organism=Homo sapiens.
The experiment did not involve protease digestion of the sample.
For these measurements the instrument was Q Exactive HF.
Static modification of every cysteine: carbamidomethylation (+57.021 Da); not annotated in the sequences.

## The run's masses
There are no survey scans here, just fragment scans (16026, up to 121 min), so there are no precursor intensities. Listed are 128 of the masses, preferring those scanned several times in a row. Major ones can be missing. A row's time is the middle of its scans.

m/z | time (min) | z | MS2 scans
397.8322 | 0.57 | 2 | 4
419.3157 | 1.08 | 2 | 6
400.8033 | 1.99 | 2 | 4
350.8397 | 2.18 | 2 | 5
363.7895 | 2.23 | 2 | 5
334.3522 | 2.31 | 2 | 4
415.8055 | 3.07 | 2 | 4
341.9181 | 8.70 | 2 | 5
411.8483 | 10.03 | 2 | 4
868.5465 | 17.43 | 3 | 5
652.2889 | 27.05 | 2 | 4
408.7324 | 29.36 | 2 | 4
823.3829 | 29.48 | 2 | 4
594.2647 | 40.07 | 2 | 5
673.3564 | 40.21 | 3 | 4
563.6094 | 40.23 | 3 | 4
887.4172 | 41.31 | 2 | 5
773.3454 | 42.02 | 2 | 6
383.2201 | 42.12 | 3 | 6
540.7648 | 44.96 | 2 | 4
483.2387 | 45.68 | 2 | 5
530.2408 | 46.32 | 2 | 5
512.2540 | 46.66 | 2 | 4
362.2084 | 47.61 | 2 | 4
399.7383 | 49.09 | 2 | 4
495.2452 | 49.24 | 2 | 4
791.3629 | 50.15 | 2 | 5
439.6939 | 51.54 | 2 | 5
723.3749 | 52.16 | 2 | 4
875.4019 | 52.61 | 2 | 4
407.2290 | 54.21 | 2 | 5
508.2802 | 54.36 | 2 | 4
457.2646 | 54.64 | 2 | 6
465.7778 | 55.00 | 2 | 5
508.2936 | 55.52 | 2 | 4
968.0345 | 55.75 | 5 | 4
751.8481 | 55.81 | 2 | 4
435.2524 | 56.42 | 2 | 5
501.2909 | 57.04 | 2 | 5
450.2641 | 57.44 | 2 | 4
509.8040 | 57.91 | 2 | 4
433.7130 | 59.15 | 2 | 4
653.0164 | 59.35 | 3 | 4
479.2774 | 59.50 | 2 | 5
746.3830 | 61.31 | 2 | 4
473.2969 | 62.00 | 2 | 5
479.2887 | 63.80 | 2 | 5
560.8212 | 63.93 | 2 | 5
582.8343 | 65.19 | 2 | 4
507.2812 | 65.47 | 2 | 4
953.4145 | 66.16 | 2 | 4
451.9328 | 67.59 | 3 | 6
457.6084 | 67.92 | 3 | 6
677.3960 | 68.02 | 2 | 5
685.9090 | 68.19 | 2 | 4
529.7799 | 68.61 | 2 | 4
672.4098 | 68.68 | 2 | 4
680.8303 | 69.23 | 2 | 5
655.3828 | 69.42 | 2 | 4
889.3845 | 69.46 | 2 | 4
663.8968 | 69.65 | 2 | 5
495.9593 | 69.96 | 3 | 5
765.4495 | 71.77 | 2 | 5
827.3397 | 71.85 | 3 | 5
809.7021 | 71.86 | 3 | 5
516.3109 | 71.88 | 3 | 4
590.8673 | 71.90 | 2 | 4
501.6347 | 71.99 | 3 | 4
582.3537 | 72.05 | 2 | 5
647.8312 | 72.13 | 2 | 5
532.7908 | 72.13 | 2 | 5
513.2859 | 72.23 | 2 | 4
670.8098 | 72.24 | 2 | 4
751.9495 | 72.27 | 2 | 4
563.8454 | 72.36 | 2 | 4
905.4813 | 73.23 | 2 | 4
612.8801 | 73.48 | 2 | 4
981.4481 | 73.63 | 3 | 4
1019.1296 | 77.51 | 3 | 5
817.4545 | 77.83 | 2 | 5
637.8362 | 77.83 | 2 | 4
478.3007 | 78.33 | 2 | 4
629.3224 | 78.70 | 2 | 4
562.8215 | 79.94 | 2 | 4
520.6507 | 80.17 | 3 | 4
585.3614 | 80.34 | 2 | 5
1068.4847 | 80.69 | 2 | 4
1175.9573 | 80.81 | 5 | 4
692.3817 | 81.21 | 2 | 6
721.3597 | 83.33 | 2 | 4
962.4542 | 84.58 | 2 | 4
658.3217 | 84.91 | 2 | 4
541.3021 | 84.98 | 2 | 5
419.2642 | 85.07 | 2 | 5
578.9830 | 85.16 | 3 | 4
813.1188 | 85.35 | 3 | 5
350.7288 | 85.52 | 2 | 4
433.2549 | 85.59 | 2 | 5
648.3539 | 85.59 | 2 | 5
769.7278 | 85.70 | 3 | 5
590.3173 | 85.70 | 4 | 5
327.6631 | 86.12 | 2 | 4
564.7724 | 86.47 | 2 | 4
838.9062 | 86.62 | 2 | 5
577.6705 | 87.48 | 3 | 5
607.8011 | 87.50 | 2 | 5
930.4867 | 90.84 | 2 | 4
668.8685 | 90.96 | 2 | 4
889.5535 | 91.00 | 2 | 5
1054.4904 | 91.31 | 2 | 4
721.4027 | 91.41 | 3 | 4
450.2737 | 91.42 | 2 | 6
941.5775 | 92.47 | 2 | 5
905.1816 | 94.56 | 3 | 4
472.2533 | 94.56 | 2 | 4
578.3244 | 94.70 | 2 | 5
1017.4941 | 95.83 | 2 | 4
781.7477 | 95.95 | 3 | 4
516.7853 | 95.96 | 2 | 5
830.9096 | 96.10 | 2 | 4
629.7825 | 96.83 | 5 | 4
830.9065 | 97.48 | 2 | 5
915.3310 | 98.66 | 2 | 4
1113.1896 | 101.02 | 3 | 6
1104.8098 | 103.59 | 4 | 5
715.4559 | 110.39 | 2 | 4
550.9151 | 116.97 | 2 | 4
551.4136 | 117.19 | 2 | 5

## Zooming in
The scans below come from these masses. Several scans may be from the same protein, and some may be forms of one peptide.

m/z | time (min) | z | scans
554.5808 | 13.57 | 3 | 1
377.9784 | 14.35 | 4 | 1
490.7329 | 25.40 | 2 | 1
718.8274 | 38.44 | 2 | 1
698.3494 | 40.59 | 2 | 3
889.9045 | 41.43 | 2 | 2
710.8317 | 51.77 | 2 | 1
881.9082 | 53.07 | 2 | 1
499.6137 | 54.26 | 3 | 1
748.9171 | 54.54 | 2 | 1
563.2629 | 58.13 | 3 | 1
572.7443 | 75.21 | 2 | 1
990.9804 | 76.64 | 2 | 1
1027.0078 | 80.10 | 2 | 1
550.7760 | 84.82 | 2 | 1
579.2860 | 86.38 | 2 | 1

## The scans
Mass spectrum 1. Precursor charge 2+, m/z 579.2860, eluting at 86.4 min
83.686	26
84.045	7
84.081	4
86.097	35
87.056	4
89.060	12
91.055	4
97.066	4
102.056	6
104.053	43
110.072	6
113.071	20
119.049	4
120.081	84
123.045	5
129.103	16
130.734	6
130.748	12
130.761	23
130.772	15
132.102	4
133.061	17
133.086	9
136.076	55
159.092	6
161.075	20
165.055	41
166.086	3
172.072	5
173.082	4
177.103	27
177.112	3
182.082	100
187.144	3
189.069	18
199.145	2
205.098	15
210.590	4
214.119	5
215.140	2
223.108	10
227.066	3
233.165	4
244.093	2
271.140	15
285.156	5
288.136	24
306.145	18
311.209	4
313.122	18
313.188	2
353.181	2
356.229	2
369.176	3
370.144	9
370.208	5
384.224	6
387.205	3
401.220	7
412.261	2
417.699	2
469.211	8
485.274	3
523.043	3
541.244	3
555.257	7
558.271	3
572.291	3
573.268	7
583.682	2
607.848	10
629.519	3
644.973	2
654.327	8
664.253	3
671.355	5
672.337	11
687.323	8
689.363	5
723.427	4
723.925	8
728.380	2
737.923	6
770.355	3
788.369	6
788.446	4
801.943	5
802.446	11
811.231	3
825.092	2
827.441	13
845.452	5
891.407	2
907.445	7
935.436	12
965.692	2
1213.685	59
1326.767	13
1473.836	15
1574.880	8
Ion assignments:
ion	m/z
immonium L/I	86.097
immonium N	87.056
immonium M	104.053
immonium F	120.081
immonium Y	136.076
int GM-CO	161.075
int GN	172.072
a2	177.103
y1	182.082
int TL-CO	187.144
int GM	189.069
int VV	199.145
b2	205.098
int NV	214.119
int TL	215.140
int GNV	271.140
int LGN	285.156
b3-H2O	288.136
b3	306.145
y2	313.122
int NVV	313.188
y3	370.144
int GNVV	370.208
int LGNV	384.224
int VVGM	387.205
b4-H2O	401.220
y4	469.211
b6-NH3	573.268
b7-H2O	671.355
b7-NH3	672.337
b7	689.363
b9-H2O	827.441
b9	845.452
Proposed peptides:
* GFTLGNVVGMY (confidence 0.98)

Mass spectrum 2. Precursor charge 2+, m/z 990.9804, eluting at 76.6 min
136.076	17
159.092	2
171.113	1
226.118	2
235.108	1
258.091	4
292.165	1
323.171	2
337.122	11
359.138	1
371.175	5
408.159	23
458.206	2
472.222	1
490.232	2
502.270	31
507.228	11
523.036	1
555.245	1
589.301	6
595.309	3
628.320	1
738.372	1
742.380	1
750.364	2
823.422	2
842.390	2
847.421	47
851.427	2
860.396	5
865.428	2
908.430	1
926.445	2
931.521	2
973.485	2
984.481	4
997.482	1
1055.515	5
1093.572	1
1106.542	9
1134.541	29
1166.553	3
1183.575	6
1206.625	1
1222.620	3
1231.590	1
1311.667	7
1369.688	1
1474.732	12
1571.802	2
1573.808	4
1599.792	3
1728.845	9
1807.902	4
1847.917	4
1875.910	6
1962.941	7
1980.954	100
Ion assignments:
ion	m/z
immonium Y	136.076
int AV	171.113
y2-H2O	235.108
int YK	292.165
b2	337.122
b3	408.159
b4	507.228
int PPTGLE	595.309
y7	750.364
y8	847.421
b7-H2O	908.430
b7	926.445
y9	984.481
b8	997.482
y10	1055.515
a9	1106.542
b9	1134.541
y11-NH3	1166.553
y11	1183.575
b10	1231.590
y12	1311.667
y13	1474.732
a14	1571.802
y14	1573.808
b14	1599.792
b15	1728.845
y16	1807.902
a16	1847.917
b16	1875.910
precursor	1980.954
Proposed peptides:
* (+42.01)-MYAVYKQAHPPTGLEFS (confidence 0.99)

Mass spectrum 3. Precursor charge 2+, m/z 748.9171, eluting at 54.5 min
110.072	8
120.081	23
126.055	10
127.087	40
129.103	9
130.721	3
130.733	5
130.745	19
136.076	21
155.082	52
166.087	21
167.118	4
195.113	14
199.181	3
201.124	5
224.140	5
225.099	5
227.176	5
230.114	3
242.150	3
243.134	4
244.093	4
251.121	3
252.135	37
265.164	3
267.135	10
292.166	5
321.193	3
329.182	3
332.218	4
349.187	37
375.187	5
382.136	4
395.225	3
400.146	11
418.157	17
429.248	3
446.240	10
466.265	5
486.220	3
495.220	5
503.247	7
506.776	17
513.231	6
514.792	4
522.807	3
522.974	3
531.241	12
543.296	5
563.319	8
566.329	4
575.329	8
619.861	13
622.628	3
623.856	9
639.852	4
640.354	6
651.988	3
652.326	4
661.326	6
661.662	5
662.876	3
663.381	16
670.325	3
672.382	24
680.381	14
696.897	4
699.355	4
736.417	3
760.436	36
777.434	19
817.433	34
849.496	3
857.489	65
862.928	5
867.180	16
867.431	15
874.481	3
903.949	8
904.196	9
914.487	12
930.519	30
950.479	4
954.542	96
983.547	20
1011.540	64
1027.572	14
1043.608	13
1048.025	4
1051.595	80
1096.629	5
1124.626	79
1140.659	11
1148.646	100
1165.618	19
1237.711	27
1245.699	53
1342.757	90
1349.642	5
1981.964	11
Ion assignments:
ion	m/z
immonium H	110.072
a2	127.087
b2	155.082
int PP-CO	167.118
int PP	195.113
int LL-CO	199.181
y2-H2O	201.124
a3	224.140
int LL	227.176
b3	252.135
int PPP	292.166
a4	321.193
y3	332.218
b4	349.187
y8^2+	429.248
b5	446.240
b6	543.296
y5	566.329
b13^2+	639.852
y13-H2O^2+	662.876
y6	663.381
y7	760.436
y8	857.489
y9	954.542
y10	1051.595
y11	1148.646
b12	1165.618
y12	1245.699
y13	1342.757
Proposed peptides:
* GPPPPPPPPPPHLLS (confidence 0.99)

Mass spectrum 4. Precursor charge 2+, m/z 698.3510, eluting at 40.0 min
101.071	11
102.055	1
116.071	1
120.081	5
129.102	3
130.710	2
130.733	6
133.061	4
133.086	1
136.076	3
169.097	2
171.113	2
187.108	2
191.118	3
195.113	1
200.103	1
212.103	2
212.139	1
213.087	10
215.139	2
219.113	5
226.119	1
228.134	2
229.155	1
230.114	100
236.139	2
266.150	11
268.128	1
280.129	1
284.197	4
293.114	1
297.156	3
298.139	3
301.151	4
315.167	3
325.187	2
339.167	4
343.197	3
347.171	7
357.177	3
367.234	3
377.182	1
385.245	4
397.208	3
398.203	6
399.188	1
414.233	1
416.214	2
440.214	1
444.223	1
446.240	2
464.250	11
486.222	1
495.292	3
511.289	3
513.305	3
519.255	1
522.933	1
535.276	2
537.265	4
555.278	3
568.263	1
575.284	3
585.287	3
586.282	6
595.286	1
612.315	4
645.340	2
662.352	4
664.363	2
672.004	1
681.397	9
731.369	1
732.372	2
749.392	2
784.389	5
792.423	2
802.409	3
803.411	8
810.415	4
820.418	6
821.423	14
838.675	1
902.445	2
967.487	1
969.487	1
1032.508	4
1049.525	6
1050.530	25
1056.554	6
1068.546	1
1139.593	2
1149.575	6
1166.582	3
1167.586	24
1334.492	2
Ion assignments:
ion	m/z
immonium Q	101.071
immonium F	120.081
y1	133.061
int PA	169.097
a2	191.118
int PP	195.113
int AQ	200.103
y2-H2O	212.103
y2-NH3	213.087
b2	219.113
int QP	226.119
y2	230.114
int PPA	266.150
int AQP	297.156
y3	301.151
b3	347.171
int PTSA	357.177
int PTPT	397.208
b4	444.223
int PPAPT	464.250
int PTPTSA	555.278
y6	586.282
b6-NH3	595.286
b6	612.315
y8	784.389
b8	810.415
y11-NH3	1032.508
y11	1049.525
b12	1166.582
Proposed peptides:
* FAQPPAPTPTSAPN (confidence 0.99)

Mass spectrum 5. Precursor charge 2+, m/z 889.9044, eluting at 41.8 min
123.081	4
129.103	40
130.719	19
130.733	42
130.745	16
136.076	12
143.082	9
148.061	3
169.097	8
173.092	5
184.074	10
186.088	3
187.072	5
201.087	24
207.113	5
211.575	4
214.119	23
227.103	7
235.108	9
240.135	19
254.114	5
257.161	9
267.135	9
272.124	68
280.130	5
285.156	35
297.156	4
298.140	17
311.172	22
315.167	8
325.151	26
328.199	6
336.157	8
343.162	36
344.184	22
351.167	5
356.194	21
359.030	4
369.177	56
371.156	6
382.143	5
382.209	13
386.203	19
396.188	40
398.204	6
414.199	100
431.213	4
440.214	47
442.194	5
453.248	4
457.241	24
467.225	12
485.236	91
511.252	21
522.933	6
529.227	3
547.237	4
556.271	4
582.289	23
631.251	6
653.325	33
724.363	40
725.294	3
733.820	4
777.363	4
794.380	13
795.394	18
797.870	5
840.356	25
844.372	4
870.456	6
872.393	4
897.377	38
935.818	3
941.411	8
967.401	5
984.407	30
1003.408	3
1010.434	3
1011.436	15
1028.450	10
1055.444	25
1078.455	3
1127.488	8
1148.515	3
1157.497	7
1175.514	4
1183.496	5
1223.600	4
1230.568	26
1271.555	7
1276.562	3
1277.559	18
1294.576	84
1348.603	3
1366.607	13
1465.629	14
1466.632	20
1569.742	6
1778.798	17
Ion assignments:
ion	m/z
int AA	143.082
int AP	169.097
a2	173.092
b2	201.087
int SF-CO	207.113
int AAA	214.119
int SF	235.108
int AAP	240.135
b3-H2O	254.114
y2	267.135
b3	272.124
int AAAA	285.156
int AAAP	311.172
a4	315.167
b4-H2O	325.151
y3-H2O	336.157
b4	343.162
int M(+15.99)SF	382.143
a5	386.203
b5-H2O	396.188
int PAAAS	398.204
b5	414.199
a6	457.241
b6-H2O	467.225
b6	485.236
b7	582.289
b8	653.325
b9	724.363
y6-H2O	725.294
b10	795.394
y7	840.356
y8	897.377
y9	984.407
y10	1055.444
y13-CH4SO	1230.568
y13-H2O	1276.562
y13-NH3	1277.559
y13	1294.576
precursor	1778.798
Proposed peptides:
* AEAAAAPAAASGPNQM(+15.99)SFT (confidence 0.99)

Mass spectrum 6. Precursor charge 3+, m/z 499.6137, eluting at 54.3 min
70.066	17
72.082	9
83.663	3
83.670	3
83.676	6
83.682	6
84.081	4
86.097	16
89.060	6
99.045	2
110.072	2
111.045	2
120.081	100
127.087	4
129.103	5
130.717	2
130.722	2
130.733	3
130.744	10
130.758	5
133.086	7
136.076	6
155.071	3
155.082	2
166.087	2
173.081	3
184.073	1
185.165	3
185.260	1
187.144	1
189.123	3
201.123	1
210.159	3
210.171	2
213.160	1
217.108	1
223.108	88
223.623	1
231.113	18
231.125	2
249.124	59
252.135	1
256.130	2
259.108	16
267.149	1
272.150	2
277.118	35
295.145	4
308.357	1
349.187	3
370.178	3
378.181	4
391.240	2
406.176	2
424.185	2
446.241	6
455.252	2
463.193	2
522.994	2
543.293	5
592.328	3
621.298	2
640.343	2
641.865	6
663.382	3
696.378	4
Same neutral mass as scan 3, in a different charge state and at about the same time. Shared peaks include that scan's b2, b3, b4, b5, b6 and y6.
Ion assignments:
ion	m/z
immonium P	70.066
immonium L/I	86.097
immonium H	110.072
a2	127.087
b2	155.082
y2-H2O	201.123
b3	252.135
b4	349.187
b5	446.241
b6	543.293
b7	640.343
y6	663.382
Proposed peptides:
* GPPPPPPPPPPHLLS (confidence 0.90)

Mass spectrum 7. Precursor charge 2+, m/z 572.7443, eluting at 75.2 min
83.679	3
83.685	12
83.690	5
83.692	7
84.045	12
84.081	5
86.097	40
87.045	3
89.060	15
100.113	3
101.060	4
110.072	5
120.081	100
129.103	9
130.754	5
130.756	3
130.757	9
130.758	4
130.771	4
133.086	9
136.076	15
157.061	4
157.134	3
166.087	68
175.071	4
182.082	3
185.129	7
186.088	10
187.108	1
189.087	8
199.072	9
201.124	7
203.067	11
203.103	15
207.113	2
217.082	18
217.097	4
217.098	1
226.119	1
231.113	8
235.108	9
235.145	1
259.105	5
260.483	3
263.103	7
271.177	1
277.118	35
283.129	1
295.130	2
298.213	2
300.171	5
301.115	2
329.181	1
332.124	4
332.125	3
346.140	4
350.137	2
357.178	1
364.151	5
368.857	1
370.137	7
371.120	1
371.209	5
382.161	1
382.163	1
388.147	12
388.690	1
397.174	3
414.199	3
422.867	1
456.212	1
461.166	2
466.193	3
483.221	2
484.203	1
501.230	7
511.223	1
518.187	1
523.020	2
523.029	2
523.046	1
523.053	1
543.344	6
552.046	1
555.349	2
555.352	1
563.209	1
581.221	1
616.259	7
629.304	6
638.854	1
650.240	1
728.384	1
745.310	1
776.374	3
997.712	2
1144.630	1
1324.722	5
Ion assignments:
ion	m/z
immonium E-H2O	84.045
immonium L/I	86.097
immonium F	120.081
y1	166.087
a2	175.071
int GQ	186.088
int SE-CO	189.087
int SE-H2O	199.072
b2	203.067
int FS-CO	207.113
int SE	217.082
int FS-H2O	217.097
int FS	235.108
int DF	263.103
y2-H2O	277.118
y2	295.130
int DGQ	301.115
int DFS-H2O	332.125
int DFS	350.137
int QLD	357.178
y3-H2O	364.151
b4-H2O	370.137
b4-NH3	371.120
y3	382.161
b4	388.147
int DGQL	414.199
b5-H2O	483.221
b5-NH3	484.203
b5	501.230
y4-H2O	511.223
b6	616.259
b7-H2O	745.310
Proposed peptides:
* SDGQLDFSEF (confidence 0.99)

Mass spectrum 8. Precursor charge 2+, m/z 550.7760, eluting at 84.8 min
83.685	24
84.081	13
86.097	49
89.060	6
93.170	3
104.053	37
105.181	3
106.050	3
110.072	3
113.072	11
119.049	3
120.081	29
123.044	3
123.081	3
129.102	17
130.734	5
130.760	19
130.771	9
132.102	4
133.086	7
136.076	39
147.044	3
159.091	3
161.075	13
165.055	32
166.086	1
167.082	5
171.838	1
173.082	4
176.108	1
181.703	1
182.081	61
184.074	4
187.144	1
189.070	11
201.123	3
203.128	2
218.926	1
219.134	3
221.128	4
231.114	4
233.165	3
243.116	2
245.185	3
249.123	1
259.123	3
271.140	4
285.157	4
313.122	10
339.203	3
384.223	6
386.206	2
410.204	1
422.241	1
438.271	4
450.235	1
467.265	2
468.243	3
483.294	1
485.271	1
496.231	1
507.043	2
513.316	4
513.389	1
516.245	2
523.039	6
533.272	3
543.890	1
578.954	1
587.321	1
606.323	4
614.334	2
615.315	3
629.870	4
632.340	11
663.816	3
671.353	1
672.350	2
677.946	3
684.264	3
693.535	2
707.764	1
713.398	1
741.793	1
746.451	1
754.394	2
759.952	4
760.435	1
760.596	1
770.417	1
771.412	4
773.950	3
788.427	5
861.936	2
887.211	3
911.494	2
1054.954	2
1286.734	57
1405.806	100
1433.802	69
Compared with scan 1, this peptide measures about 57.02 Da lighter. Recurring here: that scan's y1 and y2. Moved by the same mass: that scan's b3 to 249.123 (b2 here), b7 to 632.340 (b6 here), b9 to 788.427 (b8 here).
Ion assignments:
ion	m/z
immonium L/I	86.097
immonium M	104.053
immonium F	120.081
immonium Y	136.076
y1	182.081
a2	221.128
b2-H2O	231.114
b2	249.123
int GNV	271.140
int LGN	285.157
y2	313.122
int LGNV	384.223
int TLGN	386.206
b5-NH3	516.245
b5	533.272
b6-H2O	614.334
b6-NH3	615.315
b6	632.340
b7-H2O	713.398
a8	760.435
b8-H2O	770.417
b8	788.427
Proposed peptides:
* FTLGNVVGMY (confidence 0.99)

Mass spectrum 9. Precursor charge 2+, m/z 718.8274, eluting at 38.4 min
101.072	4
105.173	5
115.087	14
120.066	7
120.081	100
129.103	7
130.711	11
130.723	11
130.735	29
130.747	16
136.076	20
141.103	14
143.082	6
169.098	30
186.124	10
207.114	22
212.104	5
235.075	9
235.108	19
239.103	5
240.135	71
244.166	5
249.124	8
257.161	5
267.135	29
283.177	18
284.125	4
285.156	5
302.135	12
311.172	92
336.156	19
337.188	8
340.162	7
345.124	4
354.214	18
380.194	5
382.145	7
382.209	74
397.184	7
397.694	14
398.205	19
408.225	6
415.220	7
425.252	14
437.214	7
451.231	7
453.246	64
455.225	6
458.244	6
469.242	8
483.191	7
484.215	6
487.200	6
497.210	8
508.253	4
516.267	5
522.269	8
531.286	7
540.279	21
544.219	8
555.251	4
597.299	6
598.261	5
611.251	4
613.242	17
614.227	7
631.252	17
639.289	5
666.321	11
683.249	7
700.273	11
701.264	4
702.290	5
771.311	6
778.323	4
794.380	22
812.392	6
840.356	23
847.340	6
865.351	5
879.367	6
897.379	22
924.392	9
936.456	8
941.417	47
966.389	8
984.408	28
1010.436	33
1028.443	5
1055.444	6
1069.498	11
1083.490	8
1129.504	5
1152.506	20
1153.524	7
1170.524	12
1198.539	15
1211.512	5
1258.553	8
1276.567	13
Compared with scan 5, this peptide measures about 342.15 Da lighter. Shared peaks include that scan's y2, y7, y8, y9 and y10. Moved by the same mass: scan 5's b6 to 143.082 (b2 here), b7 to 240.135 (b3 here), b8 to 311.172 (b4 here), b9 to 382.209 (b5 here), b10 to 453.246 (b6 here).
Ion assignments:
ion	m/z
immonium Q	101.072
a2	115.087
y1	120.066
immonium F	120.081
int AP-CO	141.103
b2	143.082
int AP	169.098
int SF-CO	207.114
int PN	212.104
int M(+15.99)S	235.075
int SF	235.108
b3	240.135
y2-H2O	249.124
y2	267.135
a4	283.177
b4	311.172
y3-H2O	336.156
int PNQ	340.162
a5	354.214
int M(+15.99)SF	382.145
b5	382.209
int GPNQ	397.184
int PAAAS	398.205
a6	425.252
b6	453.246
int PAAASG	455.225
y4-H2O	483.191
int PNQM(+15.99)	487.200
b7-H2O	522.269
b7	540.279
b8	597.299
y5-H2O	611.251
y7	840.356
y8-H2O	879.367
y8	897.379
b11	936.456
y9	984.408
y10	1055.444
b12	1083.490
b13-H2O	1152.506
b13	1170.524
y13-H2O	1276.567
Proposed peptides:
* AAPAAASGPNQM(+15.99)SFT (confidence 0.99)

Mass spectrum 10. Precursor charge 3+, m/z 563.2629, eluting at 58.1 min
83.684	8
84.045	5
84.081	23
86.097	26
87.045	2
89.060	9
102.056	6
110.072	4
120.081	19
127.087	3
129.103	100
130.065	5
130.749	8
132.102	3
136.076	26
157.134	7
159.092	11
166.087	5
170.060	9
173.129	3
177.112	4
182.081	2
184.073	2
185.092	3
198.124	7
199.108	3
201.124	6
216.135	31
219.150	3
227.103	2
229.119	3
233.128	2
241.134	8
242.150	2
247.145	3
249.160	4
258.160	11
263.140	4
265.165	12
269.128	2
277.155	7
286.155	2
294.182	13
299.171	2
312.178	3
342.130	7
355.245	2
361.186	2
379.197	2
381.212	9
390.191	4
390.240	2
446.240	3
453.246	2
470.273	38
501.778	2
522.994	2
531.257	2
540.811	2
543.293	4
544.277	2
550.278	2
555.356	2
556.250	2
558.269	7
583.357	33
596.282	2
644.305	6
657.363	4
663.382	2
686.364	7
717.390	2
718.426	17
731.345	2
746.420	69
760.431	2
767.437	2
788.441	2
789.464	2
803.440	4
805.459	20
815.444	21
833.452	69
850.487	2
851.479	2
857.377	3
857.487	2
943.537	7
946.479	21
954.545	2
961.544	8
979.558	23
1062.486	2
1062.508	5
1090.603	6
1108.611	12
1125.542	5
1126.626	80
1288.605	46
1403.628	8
Ion assignments:
ion	m/z
immonium E-H2O	84.045
immonium K-NH3	84.081
immonium E	102.056
immonium Y	136.076
immonium W	159.092
y1	182.081
a2	258.160
b2	286.155
y8^2+	531.257
y4	558.269
y10^2+	644.305
y5	686.364
y7	946.479
Proposed peptides:
* WVDPEDPYKGYRY (confidence 0.90)

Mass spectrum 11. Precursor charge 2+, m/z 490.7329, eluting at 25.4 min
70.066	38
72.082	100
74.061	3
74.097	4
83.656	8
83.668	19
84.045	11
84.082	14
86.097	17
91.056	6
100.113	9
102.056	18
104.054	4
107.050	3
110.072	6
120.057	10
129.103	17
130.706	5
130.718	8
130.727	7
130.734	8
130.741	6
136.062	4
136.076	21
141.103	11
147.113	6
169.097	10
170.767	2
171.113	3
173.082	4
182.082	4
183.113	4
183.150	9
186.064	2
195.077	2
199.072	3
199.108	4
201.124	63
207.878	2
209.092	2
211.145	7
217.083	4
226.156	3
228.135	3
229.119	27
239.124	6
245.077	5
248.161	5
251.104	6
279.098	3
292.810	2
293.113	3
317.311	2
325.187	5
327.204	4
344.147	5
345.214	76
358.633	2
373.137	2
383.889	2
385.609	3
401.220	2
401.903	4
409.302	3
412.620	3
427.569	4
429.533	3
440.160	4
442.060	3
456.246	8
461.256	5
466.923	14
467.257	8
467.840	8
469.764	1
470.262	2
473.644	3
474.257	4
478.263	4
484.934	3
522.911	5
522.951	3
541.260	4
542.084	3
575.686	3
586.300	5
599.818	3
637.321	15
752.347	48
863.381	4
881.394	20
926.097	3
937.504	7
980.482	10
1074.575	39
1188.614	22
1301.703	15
Ion assignments:
ion	m/z
immonium P	70.066
immonium V	72.082
immonium T	74.061
immonium E-H2O	84.045
immonium K-NH3	84.082
immonium E	102.056
y1-H2O	129.103
immonium Y	136.076
y1	147.113
int PT-CO	171.113
int PT	199.108
a2	201.124
int ED-CO	217.083
b2	229.119
int ED	245.077
y2	248.161
int DY-CO	251.104
int DY	279.098
int YE	293.113
y3-H2O	327.204
b3	344.147
y3	345.214
y4-H2O	456.246
y4	474.257
y5	637.321
y6	752.347
y7-H2O	863.381
y7	881.394
Proposed peptides:
* VEDYEPTK (confidence 0.99)

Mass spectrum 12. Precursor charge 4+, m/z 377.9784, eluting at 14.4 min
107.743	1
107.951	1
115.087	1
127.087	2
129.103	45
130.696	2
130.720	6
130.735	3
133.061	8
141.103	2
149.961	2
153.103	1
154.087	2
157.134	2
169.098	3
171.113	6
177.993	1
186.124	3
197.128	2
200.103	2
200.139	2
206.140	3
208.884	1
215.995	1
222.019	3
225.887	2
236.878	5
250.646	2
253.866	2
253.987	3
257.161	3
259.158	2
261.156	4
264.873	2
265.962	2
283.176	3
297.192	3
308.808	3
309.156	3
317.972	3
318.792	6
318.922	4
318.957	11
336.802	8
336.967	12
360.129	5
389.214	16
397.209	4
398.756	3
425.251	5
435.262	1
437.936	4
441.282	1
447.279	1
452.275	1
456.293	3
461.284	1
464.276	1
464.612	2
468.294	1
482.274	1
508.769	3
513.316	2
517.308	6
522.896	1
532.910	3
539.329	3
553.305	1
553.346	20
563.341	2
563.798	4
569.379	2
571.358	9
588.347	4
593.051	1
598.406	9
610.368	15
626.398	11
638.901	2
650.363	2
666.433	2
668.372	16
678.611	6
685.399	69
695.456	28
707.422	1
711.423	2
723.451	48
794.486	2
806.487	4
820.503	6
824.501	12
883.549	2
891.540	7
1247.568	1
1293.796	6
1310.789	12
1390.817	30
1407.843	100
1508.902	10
Ion assignments:
ion	m/z
y1	133.061
int PA-CO	141.103
int PA	169.098
a2	171.113
int GK	186.124
int GAA	200.103
int AK	200.139
y5-NH3^2+	250.646
int KGA	257.161
y5^2+	259.158
y2	261.156
int PGK	283.176
int PAK	297.192
y4	389.214
int PAKGA	425.251
y9^2+	435.262
b10-H2O^2+	452.275
b10^2+	461.284
int PGKKG	468.294
y5	517.308
int PGKKGA	539.329
int PAKGAK	553.346
y12^2+	563.341
y6	588.347
y7-NH3	668.372
y7	685.399
b9-H2O	806.487
b9	824.501
y14	1310.789
y15-NH3	1390.817
y15	1407.843
Proposed peptides:
* TPGKKGAAIPAKGAKN (confidence 0.99)

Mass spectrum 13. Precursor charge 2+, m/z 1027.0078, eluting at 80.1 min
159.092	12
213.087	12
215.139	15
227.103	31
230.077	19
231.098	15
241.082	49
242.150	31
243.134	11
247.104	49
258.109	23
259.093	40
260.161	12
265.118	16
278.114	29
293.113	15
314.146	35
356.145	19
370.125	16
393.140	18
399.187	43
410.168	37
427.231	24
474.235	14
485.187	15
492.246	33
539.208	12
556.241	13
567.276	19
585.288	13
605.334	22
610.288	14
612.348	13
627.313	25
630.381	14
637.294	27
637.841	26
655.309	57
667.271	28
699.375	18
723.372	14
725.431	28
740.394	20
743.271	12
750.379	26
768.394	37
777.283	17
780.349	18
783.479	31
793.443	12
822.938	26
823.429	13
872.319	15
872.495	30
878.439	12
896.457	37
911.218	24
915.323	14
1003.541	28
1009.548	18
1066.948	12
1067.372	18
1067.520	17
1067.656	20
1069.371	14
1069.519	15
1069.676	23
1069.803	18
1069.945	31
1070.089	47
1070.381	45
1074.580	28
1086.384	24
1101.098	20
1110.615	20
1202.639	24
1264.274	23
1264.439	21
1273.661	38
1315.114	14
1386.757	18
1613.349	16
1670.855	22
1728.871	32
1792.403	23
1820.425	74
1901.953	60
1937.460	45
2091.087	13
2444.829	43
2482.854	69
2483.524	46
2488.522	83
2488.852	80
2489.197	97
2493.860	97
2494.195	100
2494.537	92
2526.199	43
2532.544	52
Ion assignments:
ion	m/z
y2-NH3	230.077
y2	247.104
b3	314.146
y3-NH3	393.140
y3	410.168
b4	427.231
y4	539.208
b6	612.348
y5	667.271
b7	725.431
y6	780.349
b8	872.495
b9	1003.541
b10	1074.580
b11	1202.639
b13	1386.757
Proposed peptides:
* AQNLGKLFMAQALQEYNN (confidence 0.99)

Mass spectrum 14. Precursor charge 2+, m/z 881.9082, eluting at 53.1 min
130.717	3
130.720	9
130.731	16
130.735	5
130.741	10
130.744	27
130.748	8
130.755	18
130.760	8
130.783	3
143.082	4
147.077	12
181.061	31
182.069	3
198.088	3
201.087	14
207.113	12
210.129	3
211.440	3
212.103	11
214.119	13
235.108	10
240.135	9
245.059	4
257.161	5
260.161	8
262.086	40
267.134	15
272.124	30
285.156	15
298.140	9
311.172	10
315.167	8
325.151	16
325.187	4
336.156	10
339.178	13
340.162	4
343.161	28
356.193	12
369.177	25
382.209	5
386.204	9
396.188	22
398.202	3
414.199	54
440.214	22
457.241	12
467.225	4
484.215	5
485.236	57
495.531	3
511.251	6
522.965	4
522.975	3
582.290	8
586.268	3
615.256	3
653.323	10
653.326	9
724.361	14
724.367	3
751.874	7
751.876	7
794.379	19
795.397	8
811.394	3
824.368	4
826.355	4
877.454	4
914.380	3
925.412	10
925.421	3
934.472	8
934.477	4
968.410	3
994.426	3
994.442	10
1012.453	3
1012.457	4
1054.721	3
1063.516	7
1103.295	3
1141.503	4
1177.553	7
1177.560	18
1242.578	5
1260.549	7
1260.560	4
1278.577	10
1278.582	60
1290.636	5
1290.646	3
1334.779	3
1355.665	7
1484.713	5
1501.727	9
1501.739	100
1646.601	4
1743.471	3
Against scan 5, the neutral mass is about 15.99 Da lighter. Recurring here: that scan's b4, b5, b6, b7, b8, b9, b10 and y2. Shifted by that mass: that scan's y7 to 824.368, y9 to 968.410, y13 to 1278.577.
Ion assignments:
ion	m/z
b2	201.087
int AAA	214.119
int AAP	240.135
y2	267.134
b3	272.124
int AAAA	285.156
int AAAP	311.172
a4	315.167
b4-H2O	325.151
y3-H2O	336.156
int PNQ	340.162
b4	343.161
a5	386.204
b5-H2O	396.188
int PAAAS	398.202
b5	414.199
a6	457.241
b6-H2O	467.225
b6	485.236
b7	582.290
b8	653.326
b9	724.361
b10	795.397
y7	824.368
y9	968.410
y13-H2O	1260.560
y13	1278.577
Proposed peptides:
* AEAAAAPAAASGPNQMSFT (confidence 0.99)

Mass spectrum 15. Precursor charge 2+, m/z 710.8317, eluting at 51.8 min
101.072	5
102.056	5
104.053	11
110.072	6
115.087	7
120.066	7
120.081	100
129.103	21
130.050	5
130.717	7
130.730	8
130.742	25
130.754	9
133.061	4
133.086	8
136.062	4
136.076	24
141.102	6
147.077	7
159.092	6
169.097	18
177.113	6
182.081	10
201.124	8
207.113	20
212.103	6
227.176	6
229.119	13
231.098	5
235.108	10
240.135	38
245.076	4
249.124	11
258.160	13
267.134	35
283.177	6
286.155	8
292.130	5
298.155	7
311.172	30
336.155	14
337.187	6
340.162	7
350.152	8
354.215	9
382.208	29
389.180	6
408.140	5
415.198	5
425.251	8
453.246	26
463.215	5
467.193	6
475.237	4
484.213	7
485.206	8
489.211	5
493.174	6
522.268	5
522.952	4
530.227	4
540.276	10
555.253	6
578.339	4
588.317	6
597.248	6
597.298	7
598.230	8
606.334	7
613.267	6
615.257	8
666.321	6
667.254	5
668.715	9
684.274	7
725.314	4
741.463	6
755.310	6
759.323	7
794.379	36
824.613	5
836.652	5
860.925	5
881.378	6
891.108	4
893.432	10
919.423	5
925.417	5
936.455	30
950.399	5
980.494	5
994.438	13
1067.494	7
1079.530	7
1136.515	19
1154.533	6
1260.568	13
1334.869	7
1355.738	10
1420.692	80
Relative to scan 9, the neutral mass is about 15.99 Da lighter. Recurring here: that scan's b4, b5, b6, b7, b8, b11, y1 and y2. Shifted by that mass: that scan's b12 to 1067.494, b13 to 1154.533, y8 to 881.378.
Ion assignments:
ion	m/z
immonium Q	101.072
y1-H2O	102.056
immonium M	104.053
a2	115.087
y1	120.066
immonium F	120.081
int AP-CO	141.102
int AP	169.097
int SF-CO	207.113
int PN	212.103
int SF	235.108
b3	240.135
y2-H2O	249.124
y2	267.134
a4	283.177
b4	311.172
y3-H2O	336.155
int PNQ	340.162
a5	354.215
b5	382.208
a6	425.251
b6	453.246
y4-H2O	467.193
y4	485.206
b7-H2O	522.268
b7	540.276
b8	597.298
y5	613.267
y8	881.378
b11-NH3	919.423
b11	936.455
y9-H2O	950.399
b12	1067.494
b13-H2O	1136.515
b13	1154.533
y13-H2O	1260.568
Proposed peptides:
* AAPAAASGPNQMSFT (confidence 0.99)

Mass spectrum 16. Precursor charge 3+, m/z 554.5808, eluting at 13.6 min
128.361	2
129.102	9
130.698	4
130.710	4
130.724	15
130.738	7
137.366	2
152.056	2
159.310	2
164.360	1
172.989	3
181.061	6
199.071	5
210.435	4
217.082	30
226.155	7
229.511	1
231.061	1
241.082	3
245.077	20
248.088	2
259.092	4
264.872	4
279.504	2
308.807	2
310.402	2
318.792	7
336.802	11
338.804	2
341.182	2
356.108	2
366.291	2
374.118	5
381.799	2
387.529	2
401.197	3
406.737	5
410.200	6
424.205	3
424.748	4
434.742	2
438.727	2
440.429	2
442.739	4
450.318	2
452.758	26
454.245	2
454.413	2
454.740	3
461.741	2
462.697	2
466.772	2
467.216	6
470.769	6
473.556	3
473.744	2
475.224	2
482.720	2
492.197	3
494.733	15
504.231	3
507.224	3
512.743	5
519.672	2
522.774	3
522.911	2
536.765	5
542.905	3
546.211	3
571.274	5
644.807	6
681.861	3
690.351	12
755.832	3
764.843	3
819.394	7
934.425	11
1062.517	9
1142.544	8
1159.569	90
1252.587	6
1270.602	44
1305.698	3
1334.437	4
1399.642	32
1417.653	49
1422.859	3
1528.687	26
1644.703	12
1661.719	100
Ion assignments:
ion	m/z
a2	217.082
int PK	226.155
y2-NH3	231.061
int EE-H2O	241.082
b2	245.077
y2	248.088
int EE	259.092
int PKD	341.182
b3-H2O	356.108
b3	374.118
y7-H2O^2+	401.197
y7^2+	410.200
y11^2+	644.807
y6	690.351
b13^2+	764.843
y7	819.394
y8	934.425
y9	1062.517
y10-NH3	1142.544
y10	1159.569
y11-H2O	1270.602
y12-H2O	1399.642
y12	1417.653
b13	1528.687
precursor	1661.719
Proposed peptides:
* DEEEPKDESARKND (confidence 0.99)

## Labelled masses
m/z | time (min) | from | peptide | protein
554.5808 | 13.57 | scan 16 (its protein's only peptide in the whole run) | DEEEPKDESARKND | PGRMC1 (rests on one peptide)
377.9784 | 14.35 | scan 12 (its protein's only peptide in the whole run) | TPGKKGAAIPAKGAKN | NCL (rests on one peptide)
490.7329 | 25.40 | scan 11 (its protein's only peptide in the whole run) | VEDYEPTK | RALA (or a close relative) (rests on one peptide)
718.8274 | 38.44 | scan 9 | AAPAAASGPNQM(+15.99)SFT | ATP5F1D
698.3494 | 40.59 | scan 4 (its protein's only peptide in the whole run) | FAQPPAPTPTSAPN | ARID3A (rests on one peptide)
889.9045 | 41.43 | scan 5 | AEAAAAPAAASGPNQM(+15.99)SFT | ATP5F1D
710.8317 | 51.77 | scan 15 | AAPAAASGPNQMSFT | ATP5F1D
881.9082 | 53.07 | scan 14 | AEAAAAPAAASGPNQMSFT | ATP5F1D
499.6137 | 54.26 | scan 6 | GPPPPPPPPPPHLLS | SMN1
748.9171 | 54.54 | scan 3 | GPPPPPPPPPPHLLS | SMN1
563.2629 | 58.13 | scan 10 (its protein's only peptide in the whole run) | WVDPEDPYKGYRY | ACACA (rests on one peptide)
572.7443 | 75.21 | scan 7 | SDGQLDFSEF | S100A11
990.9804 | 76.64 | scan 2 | (+42.01)-MYAVYKQAHPPTGLEFS | CPSF1
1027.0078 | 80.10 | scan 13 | AQNLGKLFMAQALQEYNN | EIF3H
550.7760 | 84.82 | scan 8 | FTLGNVVGMY | STMP1
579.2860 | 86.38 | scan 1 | GFTLGNVVGMY | STMP1

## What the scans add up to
- Scans 1 and 8: 2 peptides of Short transmembrane mitochondrial protein 1 (STMP1, E0CX11). These scans cover residues 7-17 of its 47 residues.
- Scans 5, 9, 14 and 15: 2 peptides of ATP synthase F(1) complex subunit delta, mitochondrial (ATP5F1D, P30049). These scans cover residues 23-41 of its 168 residues.